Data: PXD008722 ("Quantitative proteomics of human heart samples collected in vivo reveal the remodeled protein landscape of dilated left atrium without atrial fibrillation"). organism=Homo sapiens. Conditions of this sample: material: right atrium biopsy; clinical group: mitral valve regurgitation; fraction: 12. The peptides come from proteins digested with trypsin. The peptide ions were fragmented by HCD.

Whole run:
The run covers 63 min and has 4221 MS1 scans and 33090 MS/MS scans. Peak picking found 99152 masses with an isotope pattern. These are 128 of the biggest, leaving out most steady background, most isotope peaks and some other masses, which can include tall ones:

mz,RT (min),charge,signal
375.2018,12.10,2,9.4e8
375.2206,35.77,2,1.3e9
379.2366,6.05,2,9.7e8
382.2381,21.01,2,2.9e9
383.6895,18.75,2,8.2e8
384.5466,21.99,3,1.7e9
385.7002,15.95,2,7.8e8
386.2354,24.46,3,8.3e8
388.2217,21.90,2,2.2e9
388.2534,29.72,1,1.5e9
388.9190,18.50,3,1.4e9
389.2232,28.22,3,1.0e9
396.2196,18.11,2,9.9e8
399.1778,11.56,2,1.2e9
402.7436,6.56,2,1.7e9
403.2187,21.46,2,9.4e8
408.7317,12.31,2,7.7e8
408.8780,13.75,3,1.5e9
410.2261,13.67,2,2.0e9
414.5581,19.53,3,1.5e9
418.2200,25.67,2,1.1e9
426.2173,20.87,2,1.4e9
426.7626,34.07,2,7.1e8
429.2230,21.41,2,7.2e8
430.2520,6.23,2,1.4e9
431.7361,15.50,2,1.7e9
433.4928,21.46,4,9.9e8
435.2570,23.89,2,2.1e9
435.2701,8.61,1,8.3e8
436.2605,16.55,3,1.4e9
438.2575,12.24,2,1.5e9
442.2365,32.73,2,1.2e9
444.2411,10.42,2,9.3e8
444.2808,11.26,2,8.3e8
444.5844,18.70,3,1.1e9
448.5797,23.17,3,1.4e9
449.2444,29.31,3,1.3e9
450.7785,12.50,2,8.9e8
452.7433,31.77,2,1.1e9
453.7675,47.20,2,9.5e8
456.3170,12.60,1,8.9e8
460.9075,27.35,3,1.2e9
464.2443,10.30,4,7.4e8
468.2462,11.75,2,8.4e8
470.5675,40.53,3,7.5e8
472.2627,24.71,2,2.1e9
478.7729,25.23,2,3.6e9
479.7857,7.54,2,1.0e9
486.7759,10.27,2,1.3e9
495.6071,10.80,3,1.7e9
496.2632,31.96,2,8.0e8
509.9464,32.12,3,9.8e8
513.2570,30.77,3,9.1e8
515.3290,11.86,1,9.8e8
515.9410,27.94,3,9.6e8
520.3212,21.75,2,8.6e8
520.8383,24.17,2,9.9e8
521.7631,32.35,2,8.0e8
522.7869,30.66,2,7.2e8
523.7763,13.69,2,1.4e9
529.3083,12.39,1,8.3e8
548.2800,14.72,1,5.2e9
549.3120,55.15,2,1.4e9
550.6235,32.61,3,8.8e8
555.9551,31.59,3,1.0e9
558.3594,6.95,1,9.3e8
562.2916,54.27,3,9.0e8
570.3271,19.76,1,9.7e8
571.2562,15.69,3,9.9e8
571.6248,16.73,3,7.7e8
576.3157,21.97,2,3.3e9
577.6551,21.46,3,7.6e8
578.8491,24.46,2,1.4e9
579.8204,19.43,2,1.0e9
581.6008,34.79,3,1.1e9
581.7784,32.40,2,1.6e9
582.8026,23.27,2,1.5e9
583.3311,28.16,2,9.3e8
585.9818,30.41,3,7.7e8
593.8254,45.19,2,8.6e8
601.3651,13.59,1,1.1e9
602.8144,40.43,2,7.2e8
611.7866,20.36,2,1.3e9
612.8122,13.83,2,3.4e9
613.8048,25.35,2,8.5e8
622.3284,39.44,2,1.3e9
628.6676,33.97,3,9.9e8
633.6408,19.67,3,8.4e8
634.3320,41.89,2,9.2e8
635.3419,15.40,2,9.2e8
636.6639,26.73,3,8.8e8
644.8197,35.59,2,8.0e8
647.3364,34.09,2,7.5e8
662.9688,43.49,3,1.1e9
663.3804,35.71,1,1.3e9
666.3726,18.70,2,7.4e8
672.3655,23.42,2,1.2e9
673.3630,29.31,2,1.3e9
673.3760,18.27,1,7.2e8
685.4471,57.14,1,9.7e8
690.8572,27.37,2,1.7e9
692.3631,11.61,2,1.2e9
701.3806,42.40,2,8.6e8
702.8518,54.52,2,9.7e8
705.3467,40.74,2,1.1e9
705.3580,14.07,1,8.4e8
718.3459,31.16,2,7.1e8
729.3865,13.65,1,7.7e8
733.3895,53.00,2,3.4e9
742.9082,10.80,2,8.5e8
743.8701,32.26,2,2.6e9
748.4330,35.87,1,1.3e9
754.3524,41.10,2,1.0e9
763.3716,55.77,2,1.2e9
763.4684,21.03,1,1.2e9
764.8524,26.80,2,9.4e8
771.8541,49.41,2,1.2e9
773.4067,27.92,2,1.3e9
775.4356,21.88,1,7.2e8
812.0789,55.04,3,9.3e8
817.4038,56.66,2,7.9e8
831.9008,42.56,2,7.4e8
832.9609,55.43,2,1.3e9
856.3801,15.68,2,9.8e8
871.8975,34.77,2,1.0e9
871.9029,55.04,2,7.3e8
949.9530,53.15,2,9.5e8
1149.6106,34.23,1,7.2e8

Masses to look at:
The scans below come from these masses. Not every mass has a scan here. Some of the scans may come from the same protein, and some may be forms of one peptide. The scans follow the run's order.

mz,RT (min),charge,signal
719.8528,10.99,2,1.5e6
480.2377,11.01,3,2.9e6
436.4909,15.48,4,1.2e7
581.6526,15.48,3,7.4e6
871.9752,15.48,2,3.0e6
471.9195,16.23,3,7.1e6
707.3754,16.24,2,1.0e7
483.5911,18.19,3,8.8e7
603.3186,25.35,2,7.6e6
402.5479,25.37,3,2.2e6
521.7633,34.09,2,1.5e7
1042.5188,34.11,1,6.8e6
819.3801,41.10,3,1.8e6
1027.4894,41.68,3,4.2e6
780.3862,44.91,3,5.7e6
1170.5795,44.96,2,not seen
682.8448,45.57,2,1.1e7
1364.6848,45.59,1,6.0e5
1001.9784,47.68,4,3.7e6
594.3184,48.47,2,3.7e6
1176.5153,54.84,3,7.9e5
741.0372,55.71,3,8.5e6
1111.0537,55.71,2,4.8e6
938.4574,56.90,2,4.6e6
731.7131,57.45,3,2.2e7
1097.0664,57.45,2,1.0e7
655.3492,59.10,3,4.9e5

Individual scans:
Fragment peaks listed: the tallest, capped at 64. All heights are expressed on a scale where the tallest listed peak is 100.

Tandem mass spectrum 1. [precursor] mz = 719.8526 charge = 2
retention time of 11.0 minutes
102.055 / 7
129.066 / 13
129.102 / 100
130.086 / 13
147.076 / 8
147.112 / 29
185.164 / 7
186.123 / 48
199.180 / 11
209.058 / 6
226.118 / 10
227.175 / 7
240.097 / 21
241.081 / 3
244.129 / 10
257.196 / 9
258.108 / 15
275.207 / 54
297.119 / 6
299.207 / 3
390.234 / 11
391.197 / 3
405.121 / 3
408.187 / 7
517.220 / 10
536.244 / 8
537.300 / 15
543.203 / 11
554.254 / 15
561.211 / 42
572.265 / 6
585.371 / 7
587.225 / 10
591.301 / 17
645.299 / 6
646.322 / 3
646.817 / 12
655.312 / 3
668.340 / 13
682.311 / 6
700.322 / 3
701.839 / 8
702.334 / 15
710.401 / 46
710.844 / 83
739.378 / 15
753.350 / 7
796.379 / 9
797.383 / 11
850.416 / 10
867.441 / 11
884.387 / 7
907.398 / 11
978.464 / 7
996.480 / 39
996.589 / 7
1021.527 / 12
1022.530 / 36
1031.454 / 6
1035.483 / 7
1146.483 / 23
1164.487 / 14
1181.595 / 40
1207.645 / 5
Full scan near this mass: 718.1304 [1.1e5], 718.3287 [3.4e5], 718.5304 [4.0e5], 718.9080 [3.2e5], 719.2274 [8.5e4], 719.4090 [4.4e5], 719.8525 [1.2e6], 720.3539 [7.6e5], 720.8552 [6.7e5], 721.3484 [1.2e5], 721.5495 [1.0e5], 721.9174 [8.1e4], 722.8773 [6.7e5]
Possible identities:
* EQGKEQAMFDKK (0.99)
Fragment assignments: 147.112 is y1; 275.207 is y2; 390.234 is y3; 537.300 is y4; 668.340 is y5; 739.378 is y6; 867.441 is y7; 996.480 is y8; 1181.595 is y10; 591.301 is y10++; 258.108 is b2; 572.265 is b5; 700.322 is b6; 1164.487 is b10; 129.102 is y1-H2O; 130.086 is y1-NH3; 257.196 is y2-H2O; 850.416 is y7-NH3; 978.464 is y8-H2O; 646.322 is y11-H2O++; 646.817 is y11-NH3++; 240.097 is b2-H2O; 241.081 is b2-NH3; 297.119 is b3-H2O; 554.254 is b5-H2O; 682.311 is b6-H2O; 753.350 is b7-H2O; 884.387 is b8-H2O; 1031.454 is b9-H2O; 1146.483 is b10-H2O; 102.055 is a1; 710.844 is precursor-H2O++; 186.123 is GK internal; 244.129 is DK internal; 391.197 is FDK internal

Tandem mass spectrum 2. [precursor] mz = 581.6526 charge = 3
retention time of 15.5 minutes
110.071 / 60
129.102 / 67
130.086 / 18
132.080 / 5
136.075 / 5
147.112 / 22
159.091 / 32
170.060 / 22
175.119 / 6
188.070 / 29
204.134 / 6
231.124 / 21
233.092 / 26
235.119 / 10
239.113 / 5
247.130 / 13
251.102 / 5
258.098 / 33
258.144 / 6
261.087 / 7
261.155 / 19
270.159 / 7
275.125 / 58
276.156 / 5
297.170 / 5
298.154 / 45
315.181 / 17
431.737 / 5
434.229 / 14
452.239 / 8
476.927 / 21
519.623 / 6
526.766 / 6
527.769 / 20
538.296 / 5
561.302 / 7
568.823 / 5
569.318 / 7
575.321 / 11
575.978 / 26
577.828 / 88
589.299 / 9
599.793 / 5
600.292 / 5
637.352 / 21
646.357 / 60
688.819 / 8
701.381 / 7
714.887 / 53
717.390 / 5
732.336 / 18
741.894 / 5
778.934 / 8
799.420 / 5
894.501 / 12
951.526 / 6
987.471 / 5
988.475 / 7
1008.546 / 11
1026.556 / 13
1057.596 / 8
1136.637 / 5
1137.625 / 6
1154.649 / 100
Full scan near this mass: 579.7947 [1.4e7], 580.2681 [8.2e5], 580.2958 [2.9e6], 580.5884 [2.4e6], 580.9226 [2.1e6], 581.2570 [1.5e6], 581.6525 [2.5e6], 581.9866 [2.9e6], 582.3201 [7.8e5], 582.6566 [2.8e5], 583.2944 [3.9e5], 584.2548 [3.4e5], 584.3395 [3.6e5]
Possible identities:
* WKHHPSIRPTLEGGK (0.99)
Fragment assignments: 147.112 is y1; 204.134 is y2; 261.155 is y3; 701.381 is y7; 1057.596 is y10; 1154.649 is y11; 577.828 is y11++; 646.357 is y12++; 714.887 is y13++; 476.927 is y13+++; 778.934 is y14++; 519.623 is y14+++; 315.181 is b2; 452.239 is b3; 589.299 is b4; 741.894 is b12++; 129.102 is y1-H2O; 130.086 is y1-NH3; 1136.637 is y11-H2O; 1137.625 is y11-NH3; 568.823 is y11-H2O++; 569.318 is y11-NH3++; 637.352 is y12-H2O++; 297.170 is b2-H2O; 298.154 is b2-NH3; 434.229 is b3-H2O; 561.302 is a4; 575.978 is precursor-NH3+++; 235.119 is HP internal; 247.130 is HH-CO internal; 275.125 is HH internal; 110.071 is H immonium; 159.091 is W immonium

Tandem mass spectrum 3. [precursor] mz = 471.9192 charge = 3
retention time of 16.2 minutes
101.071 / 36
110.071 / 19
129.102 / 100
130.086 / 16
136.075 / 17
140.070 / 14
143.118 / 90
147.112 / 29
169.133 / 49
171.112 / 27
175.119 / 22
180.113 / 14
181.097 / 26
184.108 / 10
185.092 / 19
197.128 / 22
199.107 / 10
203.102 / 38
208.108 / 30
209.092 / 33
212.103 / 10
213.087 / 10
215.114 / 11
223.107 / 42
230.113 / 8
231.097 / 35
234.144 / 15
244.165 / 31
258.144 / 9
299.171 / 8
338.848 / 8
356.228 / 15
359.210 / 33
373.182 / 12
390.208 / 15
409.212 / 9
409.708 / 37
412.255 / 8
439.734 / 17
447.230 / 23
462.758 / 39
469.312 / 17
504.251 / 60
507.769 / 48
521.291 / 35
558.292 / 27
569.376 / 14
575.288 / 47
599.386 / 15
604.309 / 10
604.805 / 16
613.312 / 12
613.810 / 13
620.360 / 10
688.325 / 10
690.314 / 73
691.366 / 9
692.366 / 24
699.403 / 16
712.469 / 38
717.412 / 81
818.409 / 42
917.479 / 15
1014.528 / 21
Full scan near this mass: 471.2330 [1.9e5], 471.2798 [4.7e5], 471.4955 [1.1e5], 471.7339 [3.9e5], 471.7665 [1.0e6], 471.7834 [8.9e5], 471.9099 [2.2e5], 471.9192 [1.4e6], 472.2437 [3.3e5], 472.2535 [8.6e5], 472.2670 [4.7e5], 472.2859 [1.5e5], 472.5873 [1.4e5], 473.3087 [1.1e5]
Possible identities:
* GLQTPVKDAGGGTGR (0.99)
Fragment assignments: 175.119 is y1; 390.208 is y4; 447.230 is y5; 504.251 is y6; 575.288 is y7; 690.314 is y8; 818.409 is y9; 409.708 is y9++; 917.479 is y10; 1014.528 is y11; 507.769 is y11++; 558.292 is y12++; 171.112 is b2; 299.171 is b3; 215.114 is y2-NH3; 373.182 is y4-NH3; 613.312 is y13-H2O++; 613.810 is y13-NH3++; 143.118 is a2; 101.071 is Q immonium

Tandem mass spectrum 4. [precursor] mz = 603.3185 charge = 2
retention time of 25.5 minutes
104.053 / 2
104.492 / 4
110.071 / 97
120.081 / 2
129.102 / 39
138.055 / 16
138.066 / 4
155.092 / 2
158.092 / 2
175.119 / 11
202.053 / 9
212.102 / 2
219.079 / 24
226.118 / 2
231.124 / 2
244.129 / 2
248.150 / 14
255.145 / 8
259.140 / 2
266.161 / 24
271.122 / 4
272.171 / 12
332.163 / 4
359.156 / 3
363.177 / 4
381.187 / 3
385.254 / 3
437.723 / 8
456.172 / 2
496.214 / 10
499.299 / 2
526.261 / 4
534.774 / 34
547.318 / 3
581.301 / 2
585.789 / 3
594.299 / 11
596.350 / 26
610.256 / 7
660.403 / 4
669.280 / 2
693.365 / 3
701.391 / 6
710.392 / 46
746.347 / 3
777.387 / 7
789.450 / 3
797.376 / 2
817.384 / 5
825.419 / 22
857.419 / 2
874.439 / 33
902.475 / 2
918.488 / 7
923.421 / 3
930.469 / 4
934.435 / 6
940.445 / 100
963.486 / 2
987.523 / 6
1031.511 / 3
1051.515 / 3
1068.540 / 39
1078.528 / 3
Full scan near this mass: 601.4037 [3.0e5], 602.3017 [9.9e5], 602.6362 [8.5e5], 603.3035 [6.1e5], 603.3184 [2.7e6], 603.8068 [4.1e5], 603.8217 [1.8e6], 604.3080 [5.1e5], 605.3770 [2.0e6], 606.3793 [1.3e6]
Possible identities:
* MREELSALTR (0.90)
Fragment assignments: 175.119 is y1; 547.318 is y5; 660.403 is y6; 789.450 is y7; 918.488 is y8; 746.347 is b6; 817.384 is b7; 930.469 is b8; 1031.511 is b9; 158.092 is y1-NH3; 259.140 is y2-NH3; 271.122 is b2-NH3; 902.475 is a8; 104.053 is M immonium
Likely also present: AM[Oxidation]LPPNSFQGK, charge 2, m/z 603.30; its peaks: 219.079 is b2; 332.163 is b3; 777.387 is y7; 874.439 is y8; 987.523 is y9

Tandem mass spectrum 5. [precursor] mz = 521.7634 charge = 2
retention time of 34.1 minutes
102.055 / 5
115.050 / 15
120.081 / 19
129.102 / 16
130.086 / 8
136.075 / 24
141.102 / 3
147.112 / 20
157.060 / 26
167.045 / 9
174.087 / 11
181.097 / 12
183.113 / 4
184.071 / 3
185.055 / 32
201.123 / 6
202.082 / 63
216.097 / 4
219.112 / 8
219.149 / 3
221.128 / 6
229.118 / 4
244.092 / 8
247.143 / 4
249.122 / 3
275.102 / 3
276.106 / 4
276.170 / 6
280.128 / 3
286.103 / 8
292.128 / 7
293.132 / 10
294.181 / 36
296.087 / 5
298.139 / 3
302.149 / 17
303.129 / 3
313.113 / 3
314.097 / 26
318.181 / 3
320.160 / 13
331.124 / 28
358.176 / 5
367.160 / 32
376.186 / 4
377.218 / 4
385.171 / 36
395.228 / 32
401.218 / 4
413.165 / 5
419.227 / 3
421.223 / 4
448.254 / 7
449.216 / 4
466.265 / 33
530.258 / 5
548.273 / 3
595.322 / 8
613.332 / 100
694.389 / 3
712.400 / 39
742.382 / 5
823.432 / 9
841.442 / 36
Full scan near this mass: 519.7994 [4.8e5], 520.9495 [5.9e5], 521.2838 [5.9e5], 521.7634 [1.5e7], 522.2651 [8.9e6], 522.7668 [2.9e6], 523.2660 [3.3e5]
Possible identities:
* SNEVFATFK (0.99)
Fragment assignments: 147.112 is y1; 294.181 is y2; 395.228 is y3; 466.265 is y4; 613.332 is y5; 712.400 is y6; 841.442 is y7; 421.223 is y7++; 202.082 is b2; 331.124 is b3; 129.102 is y1-H2O; 130.086 is y1-NH3; 276.170 is y2-H2O; 377.218 is y3-H2O; 448.254 is y4-H2O; 595.322 is y5-H2O; 694.389 is y6-H2O; 823.432 is y7-H2O; 184.071 is b2-H2O; 185.055 is b2-NH3; 313.113 is b3-H2O; 314.097 is b3-NH3; 413.165 is b4-NH3; 174.087 is a2; 303.129 is a3; 201.123 is EV-CO internal; 216.097 is NE-CO internal; 219.112 is FA internal; 219.149 is VF-CO internal; 221.128 is TF-CO internal; 229.118 is EV internal; 244.092 is NE internal; 247.143 is VF internal; 249.122 is TF internal; 302.149 is FAT-H2O internal; 318.181 is VFA internal; 320.160 is FAT internal; 358.176 is EVF-H2O internal; 376.186 is EVF internal; 419.227 is VFAT internal; 102.055 is E immonium; 120.081 is F immonium

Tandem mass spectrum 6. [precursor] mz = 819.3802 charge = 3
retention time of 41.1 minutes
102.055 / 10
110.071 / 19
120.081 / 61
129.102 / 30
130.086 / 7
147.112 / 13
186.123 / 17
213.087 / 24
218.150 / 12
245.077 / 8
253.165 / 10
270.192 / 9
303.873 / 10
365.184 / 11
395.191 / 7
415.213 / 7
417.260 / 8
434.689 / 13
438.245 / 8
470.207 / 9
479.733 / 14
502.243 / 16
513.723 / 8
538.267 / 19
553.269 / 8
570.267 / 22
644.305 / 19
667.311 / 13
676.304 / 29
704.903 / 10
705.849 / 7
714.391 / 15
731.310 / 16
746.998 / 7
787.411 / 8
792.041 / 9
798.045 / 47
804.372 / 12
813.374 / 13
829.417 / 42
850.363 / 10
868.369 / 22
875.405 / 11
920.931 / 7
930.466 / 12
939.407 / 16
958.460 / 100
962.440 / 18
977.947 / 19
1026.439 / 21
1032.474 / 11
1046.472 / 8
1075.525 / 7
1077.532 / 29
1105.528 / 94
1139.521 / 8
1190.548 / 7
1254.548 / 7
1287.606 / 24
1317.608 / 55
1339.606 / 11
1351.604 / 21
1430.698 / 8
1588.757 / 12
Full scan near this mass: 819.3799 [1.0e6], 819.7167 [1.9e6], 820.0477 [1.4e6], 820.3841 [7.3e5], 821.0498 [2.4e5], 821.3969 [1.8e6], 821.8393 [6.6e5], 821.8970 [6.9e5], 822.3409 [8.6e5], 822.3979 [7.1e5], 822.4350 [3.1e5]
Possible identities:
* LRFPAEDEFPDLSAHNN[Deamidated]HM[Oxidation]AK (0.55)
* LRFPAEDEFPDLSAHN[Deamidated]NHM[Oxidation]AK (0.45)
The peaks do not settle the modification site.
Fragment assignments (best match): 147.112 is y1; 218.150 is y2; 365.184 is y3; 502.243 is y4; 731.310 is y6; 868.369 is y7; 434.689 is y7++; 939.407 is y8; 470.207 is y8++; 1026.439 is y9; 513.723 is y9++; 1139.521 is y10; 570.267 is y10++; 1254.548 is y11; 1351.604 is y12; 676.304 is y12++; 270.192 is b2; 417.260 is b3; 714.391 is b6; 829.417 is b7; 415.213 is b7++; 958.460 is b8; 479.733 is b8++; 1105.528 is b9; 553.269 is b9++; 1317.608 is b11; 1430.698 is b12; 1588.757 is b14; 977.947 is b17++; 1046.472 is b18++; 129.102 is y1-H2O; 130.086 is y1-NH3; 438.245 is y4-CH4SO; 667.311 is y6-CH4SO; 804.372 is y7-CH4SO; 875.405 is y8-CH4SO; 962.440 is y9-CH4SO; 1075.525 is y10-CH4SO; 538.267 is y10-CH4SO++; 1190.548 is y11-CH4SO; 1287.606 is y12-CH4SO; 644.305 is y12-CH4SO++; 253.165 is b2-NH3; 930.466 is a8; 1077.532 is a9; 798.045 is precursor-CH4SO+++; 813.374 is precursor-H2O+++; 213.087 is PD internal; 245.077 is ED internal; 102.055 is E immonium; 110.071 is H immonium; 120.081 is F immonium

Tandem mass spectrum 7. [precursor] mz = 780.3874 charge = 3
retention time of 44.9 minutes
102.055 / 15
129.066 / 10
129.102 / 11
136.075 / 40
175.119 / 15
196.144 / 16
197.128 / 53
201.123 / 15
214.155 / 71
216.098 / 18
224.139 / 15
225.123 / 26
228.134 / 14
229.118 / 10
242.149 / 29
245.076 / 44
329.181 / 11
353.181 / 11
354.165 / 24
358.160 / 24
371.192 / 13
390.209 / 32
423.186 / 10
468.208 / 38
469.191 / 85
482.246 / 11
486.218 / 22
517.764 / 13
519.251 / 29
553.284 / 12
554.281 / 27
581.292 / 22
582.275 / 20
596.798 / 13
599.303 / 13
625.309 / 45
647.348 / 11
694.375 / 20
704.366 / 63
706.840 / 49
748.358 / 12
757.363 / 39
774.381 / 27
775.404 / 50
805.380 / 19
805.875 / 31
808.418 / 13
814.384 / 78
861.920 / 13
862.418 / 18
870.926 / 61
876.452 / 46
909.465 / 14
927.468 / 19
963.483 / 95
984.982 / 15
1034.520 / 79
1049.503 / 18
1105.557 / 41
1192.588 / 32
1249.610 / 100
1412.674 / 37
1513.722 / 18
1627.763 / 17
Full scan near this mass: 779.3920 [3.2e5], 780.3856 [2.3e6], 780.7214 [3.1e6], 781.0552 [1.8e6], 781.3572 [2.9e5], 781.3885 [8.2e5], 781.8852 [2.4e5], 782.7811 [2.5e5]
Possible identities:
* QLEDIINTYGSAASTAGKEGSAR (0.99)
Fragment assignments: 175.119 is y1; 390.209 is y4; 519.251 is y5; 647.348 is y6; 704.366 is y7; 775.404 is y8; 876.452 is y9; 963.483 is y10; 482.246 is y10++; 1034.520 is y11; 517.764 is y11++; 1105.557 is y12; 553.284 is y12++; 1192.588 is y13; 596.798 is y13++; 1249.610 is y14; 625.309 is y14++; 1412.674 is y15; 706.840 is y15++; 1513.722 is y16; 757.363 is y16++; 1627.763 is y17; 814.384 is y17++; 870.926 is y18++; 984.982 is y20++; 1049.503 is y21++; 242.149 is b2; 371.192 is b3; 486.218 is b4; 599.303 is b5; 927.468 is b8; 748.358 is y16-H2O++; 805.380 is y17-H2O++; 805.875 is y17-NH3++; 861.920 is y18-H2O++; 862.418 is y18-NH3++; 224.139 is b2-H2O; 225.123 is b2-NH3; 353.181 is b3-H2O; 354.165 is b3-NH3; 468.208 is b4-H2O; 469.191 is b4-NH3; 581.292 is b5-H2O; 582.275 is b5-NH3; 694.375 is b6-H2O; 808.418 is b7-H2O; 909.465 is b8-H2O; 214.155 is a2; 774.381 is precursor-H2O+++; 129.066 is AG internal; 201.123 is DI-CO internal; 216.098 is NT internal; 228.134 is IN internal; 229.118 is DI internal; 245.076 is ED internal; 329.181 is INT internal; 358.160 is LED internal; 102.055 is E immonium; 136.075 is Y immonium

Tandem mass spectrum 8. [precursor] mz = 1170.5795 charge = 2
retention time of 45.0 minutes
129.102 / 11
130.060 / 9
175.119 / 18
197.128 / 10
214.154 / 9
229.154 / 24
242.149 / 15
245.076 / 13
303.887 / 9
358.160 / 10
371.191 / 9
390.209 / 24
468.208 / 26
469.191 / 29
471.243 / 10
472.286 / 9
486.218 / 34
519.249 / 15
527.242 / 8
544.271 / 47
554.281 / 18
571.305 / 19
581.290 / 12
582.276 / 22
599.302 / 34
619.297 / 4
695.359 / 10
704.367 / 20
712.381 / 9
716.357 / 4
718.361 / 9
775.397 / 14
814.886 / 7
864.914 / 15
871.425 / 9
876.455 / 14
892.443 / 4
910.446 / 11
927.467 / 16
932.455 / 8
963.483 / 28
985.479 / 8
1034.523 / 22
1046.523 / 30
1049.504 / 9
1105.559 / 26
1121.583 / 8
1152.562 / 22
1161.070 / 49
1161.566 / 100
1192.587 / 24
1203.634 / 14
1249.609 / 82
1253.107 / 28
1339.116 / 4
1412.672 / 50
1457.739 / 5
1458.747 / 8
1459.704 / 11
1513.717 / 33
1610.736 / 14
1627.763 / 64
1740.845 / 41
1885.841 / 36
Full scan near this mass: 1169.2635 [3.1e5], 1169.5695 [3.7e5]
Possible identities:
* QLEDIINTYGSAASTAGKEGSAR via the M+1 peak (0.99)
Fragment assignments: 175.119 is y1; 390.209 is y4; 519.249 is y5; 704.367 is y7; 775.397 is y8; 876.455 is y9; 963.483 is y10; 1034.523 is y11; 1105.559 is y12; 1192.587 is y13; 1249.609 is y14; 1412.672 is y15; 1513.717 is y16; 1627.763 is y17; 1740.845 is y18; 1049.504 is y21++; 242.149 is b2; 371.191 is b3; 486.218 is b4; 599.302 is b5; 712.381 is b6; 927.467 is b8; 544.271 is y12-H2O++; 1610.736 is y17-NH3; 468.208 is b4-H2O; 469.191 is b4-NH3; 581.290 is b5-H2O; 582.276 is b5-NH3; 695.359 is b6-NH3; 910.446 is b8-NH3; 214.154 is a2; 571.305 is a5; 1161.070 is precursor-H2O++; 1161.566 is precursor-NH3++; 245.076 is ED internal; 358.160 is LED internal; 471.243 is LEDI internal

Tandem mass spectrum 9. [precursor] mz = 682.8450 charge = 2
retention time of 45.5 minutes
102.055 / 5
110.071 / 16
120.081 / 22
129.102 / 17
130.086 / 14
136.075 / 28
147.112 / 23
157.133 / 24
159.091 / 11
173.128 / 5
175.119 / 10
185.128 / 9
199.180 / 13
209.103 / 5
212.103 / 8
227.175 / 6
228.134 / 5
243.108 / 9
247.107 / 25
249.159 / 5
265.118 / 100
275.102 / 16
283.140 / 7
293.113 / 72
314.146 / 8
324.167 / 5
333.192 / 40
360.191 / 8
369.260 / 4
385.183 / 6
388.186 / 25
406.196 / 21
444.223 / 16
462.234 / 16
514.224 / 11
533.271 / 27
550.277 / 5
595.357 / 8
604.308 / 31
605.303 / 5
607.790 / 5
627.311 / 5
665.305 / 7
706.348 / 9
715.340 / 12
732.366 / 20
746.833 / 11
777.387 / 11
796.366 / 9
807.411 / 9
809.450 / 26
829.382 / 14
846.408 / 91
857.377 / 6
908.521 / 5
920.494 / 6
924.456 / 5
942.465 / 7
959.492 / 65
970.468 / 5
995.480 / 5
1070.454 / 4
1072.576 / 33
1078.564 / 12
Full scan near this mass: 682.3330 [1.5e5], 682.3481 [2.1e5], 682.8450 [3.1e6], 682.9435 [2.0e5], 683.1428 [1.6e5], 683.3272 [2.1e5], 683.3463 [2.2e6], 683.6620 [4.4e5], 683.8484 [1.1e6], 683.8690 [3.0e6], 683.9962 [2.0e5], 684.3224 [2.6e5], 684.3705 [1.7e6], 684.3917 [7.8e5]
Possible identities:
* EYLLNQAAEWK (0.99)
Fragment assignments: 147.112 is y1; 333.192 is y2; 462.234 is y3; 533.271 is y4; 604.308 is y5; 732.366 is y6; 846.408 is y7; 959.492 is y8; 1072.576 is y9; 293.113 is b2; 406.196 is b3; 129.102 is y1-H2O; 130.086 is y1-NH3; 444.223 is y3-H2O; 715.340 is y6-NH3; 829.382 is y7-NH3; 942.465 is y8-NH3; 275.102 is b2-H2O; 388.186 is b3-H2O; 102.055 is a1; 265.118 is a2; 199.180 is LL-CO internal; 227.175 is LL internal; 228.134 is LN internal; 243.108 is NQ internal; 314.146 is NQA internal; 385.183 is NQAA internal; 136.075 is Y immonium; 159.091 is W immonium

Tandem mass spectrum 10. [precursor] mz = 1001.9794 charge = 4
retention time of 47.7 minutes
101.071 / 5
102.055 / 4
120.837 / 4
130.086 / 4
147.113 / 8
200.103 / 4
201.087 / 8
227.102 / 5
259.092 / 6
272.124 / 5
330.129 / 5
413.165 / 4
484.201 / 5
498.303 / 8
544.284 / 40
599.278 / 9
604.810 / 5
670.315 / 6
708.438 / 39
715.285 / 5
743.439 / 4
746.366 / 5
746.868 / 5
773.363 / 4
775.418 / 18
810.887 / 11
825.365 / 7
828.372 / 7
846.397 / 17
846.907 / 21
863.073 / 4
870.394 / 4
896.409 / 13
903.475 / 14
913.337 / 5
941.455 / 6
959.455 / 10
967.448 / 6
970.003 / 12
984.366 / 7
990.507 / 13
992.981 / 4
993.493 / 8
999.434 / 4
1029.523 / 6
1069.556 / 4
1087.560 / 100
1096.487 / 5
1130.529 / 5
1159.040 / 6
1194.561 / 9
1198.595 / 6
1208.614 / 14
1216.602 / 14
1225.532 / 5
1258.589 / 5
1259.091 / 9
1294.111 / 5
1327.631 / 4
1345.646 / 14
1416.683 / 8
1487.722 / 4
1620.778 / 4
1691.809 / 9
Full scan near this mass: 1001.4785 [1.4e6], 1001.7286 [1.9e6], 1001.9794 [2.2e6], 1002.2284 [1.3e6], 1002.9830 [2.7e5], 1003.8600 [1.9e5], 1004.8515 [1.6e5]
Possible identities: unidentified

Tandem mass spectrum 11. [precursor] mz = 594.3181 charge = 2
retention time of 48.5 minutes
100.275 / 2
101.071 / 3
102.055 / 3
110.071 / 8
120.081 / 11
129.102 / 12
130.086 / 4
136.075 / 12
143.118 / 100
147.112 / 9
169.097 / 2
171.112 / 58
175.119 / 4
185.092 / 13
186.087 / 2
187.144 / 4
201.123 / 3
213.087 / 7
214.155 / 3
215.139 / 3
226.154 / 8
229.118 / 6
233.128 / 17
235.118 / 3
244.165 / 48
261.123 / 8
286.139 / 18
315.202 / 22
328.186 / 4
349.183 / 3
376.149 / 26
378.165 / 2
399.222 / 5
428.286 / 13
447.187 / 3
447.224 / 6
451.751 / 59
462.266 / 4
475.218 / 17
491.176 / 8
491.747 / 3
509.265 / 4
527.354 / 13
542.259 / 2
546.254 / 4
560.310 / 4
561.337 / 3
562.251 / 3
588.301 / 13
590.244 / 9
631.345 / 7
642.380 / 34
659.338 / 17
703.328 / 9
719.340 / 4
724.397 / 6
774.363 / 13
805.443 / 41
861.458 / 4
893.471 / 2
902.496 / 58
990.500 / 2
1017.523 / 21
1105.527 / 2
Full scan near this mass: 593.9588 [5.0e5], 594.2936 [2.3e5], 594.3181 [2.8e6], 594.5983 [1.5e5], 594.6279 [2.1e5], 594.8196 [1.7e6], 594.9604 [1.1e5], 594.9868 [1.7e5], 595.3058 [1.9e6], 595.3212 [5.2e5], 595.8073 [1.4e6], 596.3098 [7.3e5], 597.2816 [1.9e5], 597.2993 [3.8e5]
Possible identities:
* GLDPYN[Deamidated]VLAPK (0.99)
Fragment assignments: 147.112 is y1; 244.165 is y2; 315.202 is y3; 428.286 is y4; 527.354 is y5; 642.380 is y6; 805.443 is y7; 902.496 is y8; 451.751 is y8++; 1017.523 is y9; 509.265 is y9++; 171.112 is b2; 286.139 is b3; 546.254 is b5; 129.102 is y1-H2O; 130.086 is y1-NH3; 226.154 is y2-H2O; 143.118 is a2; 169.097 is AP internal; 185.092 is DP-CO internal; 201.123 is LD-CO internal; 213.087 is DP internal; 229.118 is LD internal; 233.128 is PY-CO internal; 261.123 is PY internal; 328.186 is N[Deamidated]VL internal; 376.149 is DPY internal; 378.165 is YN[Deamidated]V internal; 399.222 is N[Deamidated]VLA internal; 475.218 is PYN[Deamidated]V internal; 491.176 is DPYN[Deamidated] internal; 588.301 is PYN[Deamidated]VL internal; 659.338 is PYN[Deamidated]VLA internal; 136.075 is Y immonium

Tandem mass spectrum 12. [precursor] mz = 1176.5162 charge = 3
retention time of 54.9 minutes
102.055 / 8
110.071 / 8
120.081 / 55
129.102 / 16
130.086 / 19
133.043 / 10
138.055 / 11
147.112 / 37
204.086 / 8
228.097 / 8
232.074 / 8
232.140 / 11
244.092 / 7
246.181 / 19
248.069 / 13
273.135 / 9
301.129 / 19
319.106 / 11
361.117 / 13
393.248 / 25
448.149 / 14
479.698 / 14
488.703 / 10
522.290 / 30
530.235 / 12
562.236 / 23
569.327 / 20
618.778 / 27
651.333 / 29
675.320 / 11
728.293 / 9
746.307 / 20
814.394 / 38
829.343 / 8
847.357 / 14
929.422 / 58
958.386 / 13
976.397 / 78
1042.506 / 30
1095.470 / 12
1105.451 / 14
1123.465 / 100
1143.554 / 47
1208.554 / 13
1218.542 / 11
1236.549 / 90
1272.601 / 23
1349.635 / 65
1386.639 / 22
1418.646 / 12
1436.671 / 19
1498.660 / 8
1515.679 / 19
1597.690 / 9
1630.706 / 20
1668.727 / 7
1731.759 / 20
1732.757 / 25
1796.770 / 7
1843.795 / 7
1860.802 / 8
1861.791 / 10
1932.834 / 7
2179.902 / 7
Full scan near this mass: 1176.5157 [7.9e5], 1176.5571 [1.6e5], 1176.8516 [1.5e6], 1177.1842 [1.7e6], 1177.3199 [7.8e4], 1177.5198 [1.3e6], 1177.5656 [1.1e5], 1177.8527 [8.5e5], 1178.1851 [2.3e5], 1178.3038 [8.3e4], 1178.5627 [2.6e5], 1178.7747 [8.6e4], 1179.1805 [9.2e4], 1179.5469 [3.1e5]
Possible identities:
* HYTQSETEFLLSC[Carbamidomethyl]AETDENETLDYEEFVK (0.99)
Fragment assignments: 147.112 is y1; 246.181 is y2; 393.248 is y3; 522.290 is y4; 651.333 is y5; 814.394 is y6; 929.422 is y7; 1042.506 is y8; 1143.554 is y9; 1272.601 is y10; 1386.639 is y11; 1515.679 is y12; 1630.706 is y13; 1731.759 is y14; 1860.802 is y15; 301.129 is b2; 530.235 is b4; 746.307 is b6; 847.357 is b7; 976.397 is b8; 488.703 is b8++; 1123.465 is b9; 562.236 is b9++; 1236.549 is b10; 618.778 is b10++; 1349.635 is b11; 675.320 is b11++; 1436.671 is b12; 1796.770 is b15; 129.102 is y1-H2O; 130.086 is y1-NH3; 1498.660 is y12-NH3; 728.293 is b6-H2O; 829.343 is b7-H2O; 958.386 is b8-H2O; 479.698 is b8-H2O++; 1105.451 is b9-H2O; 1218.542 is b10-H2O; 1418.646 is b12-H2O; 273.135 is a2; 1095.470 is a9; 1208.554 is a10; 232.074 is C[Carbamidomethyl]A internal; 244.092 is EN internal; 248.069 is SC[Carbamidomethyl] internal; 319.106 is SC[Carbamidomethyl]A internal; 361.117 is C[Carbamidomethyl]AE internal; 448.149 is SC[Carbamidomethyl]AE internal; 102.055 is E immonium; 110.071 is H immonium; 120.081 is F immonium; 133.043 is C(cam) immonium; 1732.757 is y14 iso1; 1861.791 is y15 iso1

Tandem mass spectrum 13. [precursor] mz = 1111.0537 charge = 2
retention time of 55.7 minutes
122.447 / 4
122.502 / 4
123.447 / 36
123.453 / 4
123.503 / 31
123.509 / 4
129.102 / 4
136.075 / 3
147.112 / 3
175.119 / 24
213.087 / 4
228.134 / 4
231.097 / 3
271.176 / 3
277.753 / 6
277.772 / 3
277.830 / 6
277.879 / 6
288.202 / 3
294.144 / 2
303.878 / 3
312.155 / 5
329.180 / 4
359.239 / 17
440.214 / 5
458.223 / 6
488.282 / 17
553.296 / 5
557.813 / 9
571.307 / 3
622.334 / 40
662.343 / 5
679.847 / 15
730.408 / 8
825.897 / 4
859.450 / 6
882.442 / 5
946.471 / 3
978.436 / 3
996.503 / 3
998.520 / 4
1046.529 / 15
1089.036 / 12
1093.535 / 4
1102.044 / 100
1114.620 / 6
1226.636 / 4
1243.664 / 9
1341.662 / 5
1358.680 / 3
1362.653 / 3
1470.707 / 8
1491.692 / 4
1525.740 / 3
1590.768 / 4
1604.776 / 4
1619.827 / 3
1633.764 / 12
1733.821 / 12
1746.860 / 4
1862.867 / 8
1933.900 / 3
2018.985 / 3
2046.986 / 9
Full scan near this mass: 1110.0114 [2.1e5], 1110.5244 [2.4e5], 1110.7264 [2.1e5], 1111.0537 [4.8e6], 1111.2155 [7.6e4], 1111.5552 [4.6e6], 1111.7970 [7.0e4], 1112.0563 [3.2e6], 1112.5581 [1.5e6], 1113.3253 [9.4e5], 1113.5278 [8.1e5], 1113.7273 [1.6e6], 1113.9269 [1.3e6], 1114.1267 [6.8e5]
Possible identities:
* ETVQLYEDEVRELEEALR (0.99)
Fragment assignments: 175.119 is y1; 288.202 is y2; 359.239 is y3; 488.282 is y4; 730.408 is y6; 859.450 is y7; 1114.620 is y9; 557.813 is y9++; 1243.664 is y10; 622.334 is y10++; 1358.680 is y11; 679.847 is y11++; 825.897 is y13++; 882.442 is y14++; 946.471 is y15++; 1046.529 is y17++; 231.097 is b2; 458.223 is b4; 571.307 is b5; 978.436 is b8; 1362.653 is b11; 1491.692 is b12; 1604.776 is b13; 1733.821 is b14; 1862.867 is b15; 1933.900 is b16; 2046.986 is b17; 271.176 is y2-NH3; 998.520 is y8-NH3; 1226.636 is y10-NH3; 1341.662 is y11-NH3; 1470.707 is y12-NH3; 1633.764 is y13-NH3; 1746.860 is y14-NH3; 213.087 is b2-H2O; 312.155 is b3-H2O; 440.214 is b4-H2O; 553.296 is b5-H2O; 2018.985 is a17; 1102.044 is precursor-H2O++; 228.134 is VQ internal; 329.180 is TVQ internal; 136.075 is Y immonium

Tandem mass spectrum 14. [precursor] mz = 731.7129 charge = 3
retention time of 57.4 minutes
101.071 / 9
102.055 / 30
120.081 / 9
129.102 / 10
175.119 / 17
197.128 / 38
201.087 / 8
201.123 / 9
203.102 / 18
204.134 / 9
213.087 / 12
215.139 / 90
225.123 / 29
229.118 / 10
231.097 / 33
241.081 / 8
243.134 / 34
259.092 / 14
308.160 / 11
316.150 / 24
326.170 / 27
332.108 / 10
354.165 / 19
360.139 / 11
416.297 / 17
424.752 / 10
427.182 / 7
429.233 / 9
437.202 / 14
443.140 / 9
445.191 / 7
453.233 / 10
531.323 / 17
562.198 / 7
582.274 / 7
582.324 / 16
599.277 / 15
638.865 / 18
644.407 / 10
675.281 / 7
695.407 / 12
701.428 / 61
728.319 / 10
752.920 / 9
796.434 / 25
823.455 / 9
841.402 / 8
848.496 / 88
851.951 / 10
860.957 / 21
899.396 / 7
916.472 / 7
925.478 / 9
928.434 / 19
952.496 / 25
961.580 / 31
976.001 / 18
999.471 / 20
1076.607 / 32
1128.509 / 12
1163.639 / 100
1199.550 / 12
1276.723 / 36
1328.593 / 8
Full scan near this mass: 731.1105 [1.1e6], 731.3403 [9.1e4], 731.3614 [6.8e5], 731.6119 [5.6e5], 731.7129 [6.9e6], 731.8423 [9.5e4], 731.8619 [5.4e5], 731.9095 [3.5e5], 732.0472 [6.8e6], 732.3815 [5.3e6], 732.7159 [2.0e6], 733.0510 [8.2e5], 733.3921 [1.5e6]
Possible identities:
* ELTEESDLLSDIFGLDLKR (0.99)
Fragment assignments: 175.119 is y1; 416.297 is y3; 531.323 is y4; 644.407 is y5; 701.428 is y6; 848.496 is y7; 424.752 is y7++; 961.580 is y8; 1076.607 is y9; 1163.639 is y10; 582.324 is y10++; 1276.723 is y11; 638.865 is y11++; 695.407 is y12++; 752.920 is y13++; 796.434 is y14++; 860.957 is y15++; 925.478 is y16++; 976.001 is y17++; 243.134 is b2; 851.951 is y15-H2O++; 916.472 is y16-H2O++; 225.123 is b2-H2O; 326.170 is b3-H2O; 899.396 is b8-H2O; 102.055 is a1; 215.139 is a2; 201.123 is LS internal; 203.102 is TE-CO internal; 213.087 is TE-H2O internal; 229.118 is DL internal; 231.097 is TE internal; 241.081 is EE-H2O internal; 259.092 is EE internal; 316.150 is SDL internal; 332.108 is ESD internal; 360.139 is TEE internal; 429.233 is SDLL internal; 445.191 is ESDL internal; 120.081 is F immonium

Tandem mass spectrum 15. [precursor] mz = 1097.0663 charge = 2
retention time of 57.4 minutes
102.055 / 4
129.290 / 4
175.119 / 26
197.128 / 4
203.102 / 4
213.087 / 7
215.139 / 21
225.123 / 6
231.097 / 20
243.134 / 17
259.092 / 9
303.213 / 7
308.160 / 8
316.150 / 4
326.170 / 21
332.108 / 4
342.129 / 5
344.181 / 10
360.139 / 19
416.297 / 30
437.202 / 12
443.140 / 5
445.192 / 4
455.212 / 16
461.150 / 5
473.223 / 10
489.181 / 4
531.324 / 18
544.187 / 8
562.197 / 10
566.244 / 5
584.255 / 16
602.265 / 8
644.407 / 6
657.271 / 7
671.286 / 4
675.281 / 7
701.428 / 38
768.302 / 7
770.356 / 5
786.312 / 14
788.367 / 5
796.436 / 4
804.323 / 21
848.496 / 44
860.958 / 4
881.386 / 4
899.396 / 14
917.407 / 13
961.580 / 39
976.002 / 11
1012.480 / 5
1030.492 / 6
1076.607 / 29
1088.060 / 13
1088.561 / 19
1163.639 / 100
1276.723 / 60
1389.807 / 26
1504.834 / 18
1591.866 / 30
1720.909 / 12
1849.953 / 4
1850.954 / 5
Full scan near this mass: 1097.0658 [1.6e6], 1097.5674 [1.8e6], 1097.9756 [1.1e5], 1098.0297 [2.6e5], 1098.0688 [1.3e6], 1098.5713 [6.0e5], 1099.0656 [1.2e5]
The same neutral mass as scan 14, at another charge and at about the same time. The peaks in common include that scan's y7, y8, y9, y10, y11, y14++, y15++ and y17++.
Possible identities:
* ELTEESDLLSDIFGLDLKR (0.99)
Fragment assignments: 175.119 is y1; 303.213 is y2; 416.297 is y3; 531.324 is y4; 644.407 is y5; 701.428 is y6; 848.496 is y7; 961.580 is y8; 1076.607 is y9; 1163.639 is y10; 1276.723 is y11; 1389.807 is y12; 1504.834 is y13; 1591.866 is y14; 796.436 is y14++; 1720.909 is y15; 860.958 is y15++; 1849.953 is y16; 976.002 is y17++; 243.134 is b2; 344.181 is b3; 473.223 is b4; 602.265 is b5; 804.323 is b7; 917.407 is b8; 1030.492 is b9; 225.123 is b2-H2O; 326.170 is b3-H2O; 455.212 is b4-H2O; 584.255 is b5-H2O; 671.286 is b6-H2O; 786.312 is b7-H2O; 899.396 is b8-H2O; 1012.480 is b9-H2O; 102.055 is a1; 215.139 is a2; 1088.060 is precursor-H2O++; 1088.561 is precursor-NH3++; 203.102 is TE-CO internal; 213.087 is TE-H2O internal; 231.097 is TE internal; 259.092 is EE internal; 316.150 is SDL internal; 332.108 is ESD internal; 342.129 is TEE-H2O internal; 360.139 is TEE internal; 445.192 is ESDL internal; 461.150 is EESD internal; 1850.954 is y16 iso1

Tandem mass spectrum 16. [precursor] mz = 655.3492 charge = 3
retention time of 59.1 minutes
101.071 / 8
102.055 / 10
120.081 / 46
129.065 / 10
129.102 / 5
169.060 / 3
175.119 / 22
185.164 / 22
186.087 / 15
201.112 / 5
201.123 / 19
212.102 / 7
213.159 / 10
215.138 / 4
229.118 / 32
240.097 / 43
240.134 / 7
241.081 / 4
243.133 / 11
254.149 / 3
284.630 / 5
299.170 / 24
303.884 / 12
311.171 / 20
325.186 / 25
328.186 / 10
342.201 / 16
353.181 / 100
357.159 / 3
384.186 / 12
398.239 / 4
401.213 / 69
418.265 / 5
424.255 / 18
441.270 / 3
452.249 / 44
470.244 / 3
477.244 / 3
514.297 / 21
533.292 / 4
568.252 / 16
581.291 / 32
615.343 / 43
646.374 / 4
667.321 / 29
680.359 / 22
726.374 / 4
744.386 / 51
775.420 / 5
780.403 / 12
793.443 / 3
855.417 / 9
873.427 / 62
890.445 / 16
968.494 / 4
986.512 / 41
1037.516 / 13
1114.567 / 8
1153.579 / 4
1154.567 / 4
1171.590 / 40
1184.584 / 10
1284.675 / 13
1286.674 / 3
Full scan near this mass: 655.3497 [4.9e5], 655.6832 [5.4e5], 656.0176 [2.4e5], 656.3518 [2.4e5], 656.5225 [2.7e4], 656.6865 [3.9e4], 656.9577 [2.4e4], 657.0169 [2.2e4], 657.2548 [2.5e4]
Possible identities:
* [Gln->pyro-Glu]-QQLVEVIGQLEETLPER (0.99)
Fragment assignments: 175.119 is y1; 401.213 is y3; 201.112 is y3++; 514.297 is y4; 615.343 is y5; 744.386 is y6; 873.427 is y7; 986.512 is y8; 1114.567 is y9; 1171.590 is y10; 1284.675 is y11; 240.097 is b2; 353.181 is b3; 452.249 is b4; 581.291 is b5; 680.359 is b6; 793.443 is b7; 384.186 is y3-NH3; 299.170 is y5-H2O++; 726.374 is y6-H2O; 855.417 is y7-H2O; 968.494 is y8-H2O; 1153.579 is y10-H2O; 1154.567 is y10-NH3; 212.102 is a2; 325.186 is a3; 424.255 is a4; 185.164 is LV-CO internal; 186.087 is GQ internal; 201.123 is VE-CO internal; 213.159 is LV internal; 215.138 is TL internal; 229.118 is VE internal; 243.133 is LE internal; 328.186 is VEV internal; 342.201 is LVE internal; 398.239 is VIGQ internal; 441.270 is LVEV internal; 101.071 is Q immonium; 102.055 is E immonium

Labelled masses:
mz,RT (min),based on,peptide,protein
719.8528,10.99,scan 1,EQGKEQAMFDKK,SYNM
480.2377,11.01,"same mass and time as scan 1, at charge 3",EQGKEQAMFDKK,SYNM
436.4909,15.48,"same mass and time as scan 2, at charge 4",WKHHPSIRPTLEGGK,ETFDH
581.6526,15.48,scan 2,WKHHPSIRPTLEGGK,ETFDH
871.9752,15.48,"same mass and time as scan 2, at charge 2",WKHHPSIRPTLEGGK,ETFDH
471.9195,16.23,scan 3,GLQTPVKDAGGGTGR,SYNM
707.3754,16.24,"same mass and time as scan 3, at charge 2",GLQTPVKDAGGGTGR,SYNM
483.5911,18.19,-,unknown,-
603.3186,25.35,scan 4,MREELSALTR,SYNM
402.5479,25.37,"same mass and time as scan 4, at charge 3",MREELSALTR,SYNM
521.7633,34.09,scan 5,SNEVFATFK,TXLNB
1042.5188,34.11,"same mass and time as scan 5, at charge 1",SNEVFATFK,TXLNB
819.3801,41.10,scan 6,LRFPAEDEFPDLSAHNN[Deamidated]HM[Oxidation]AK (site uncertain),CKB
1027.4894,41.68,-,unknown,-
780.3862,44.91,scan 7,QLEDIINTYGSAASTAGKEGSAR,TXLNB
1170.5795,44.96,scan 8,QLEDIINTYGSAASTAGKEGSAR via the M+1 peak,TXLNB
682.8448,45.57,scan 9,EYLLNQAAEWK,TXLNB
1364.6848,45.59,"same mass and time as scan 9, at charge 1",EYLLNQAAEWK,TXLNB
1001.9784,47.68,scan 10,unknown,-
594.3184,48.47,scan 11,GLDPYN[Deamidated]VLAPK,COX5B
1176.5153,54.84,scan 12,HYTQSETEFLLSC[Carbamidomethyl]AETDENETLDYEEFVK,RYR2
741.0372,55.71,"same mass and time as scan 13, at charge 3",ETVQLYEDEVRELEEALR,SYNM
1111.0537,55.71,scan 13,ETVQLYEDEVRELEEALR,SYNM
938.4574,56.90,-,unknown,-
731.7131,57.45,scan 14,ELTEESDLLSDIFGLDLKR,RYR2
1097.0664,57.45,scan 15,ELTEESDLLSDIFGLDLKR,RYR2
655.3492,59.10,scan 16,[Gln->pyro-Glu]-QQLVEVIGQLEETLPER,SYNM

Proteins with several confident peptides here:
- Scans 1, 3, 4, 13 and 16: 5 peptides of Synemin (SYNM, O15061). These scans cover residues 197-214, 595-609, 947-973 and 1518-1529 of its 1565 residues.
- Scans 5, 7, 8 and 9: 3 peptides of Beta-taxilin (TXLNB, Q8N3L3). These scans cover residues 62-84, 333-343 and 377-385 of its 684 residues.
- Scans 12, 14 and 15: 2 peptides of Ryanodine receptor 2 (RYR2, Q92736). These scans cover residues 4057-4085 and 4368-4386 of its 4967 residues.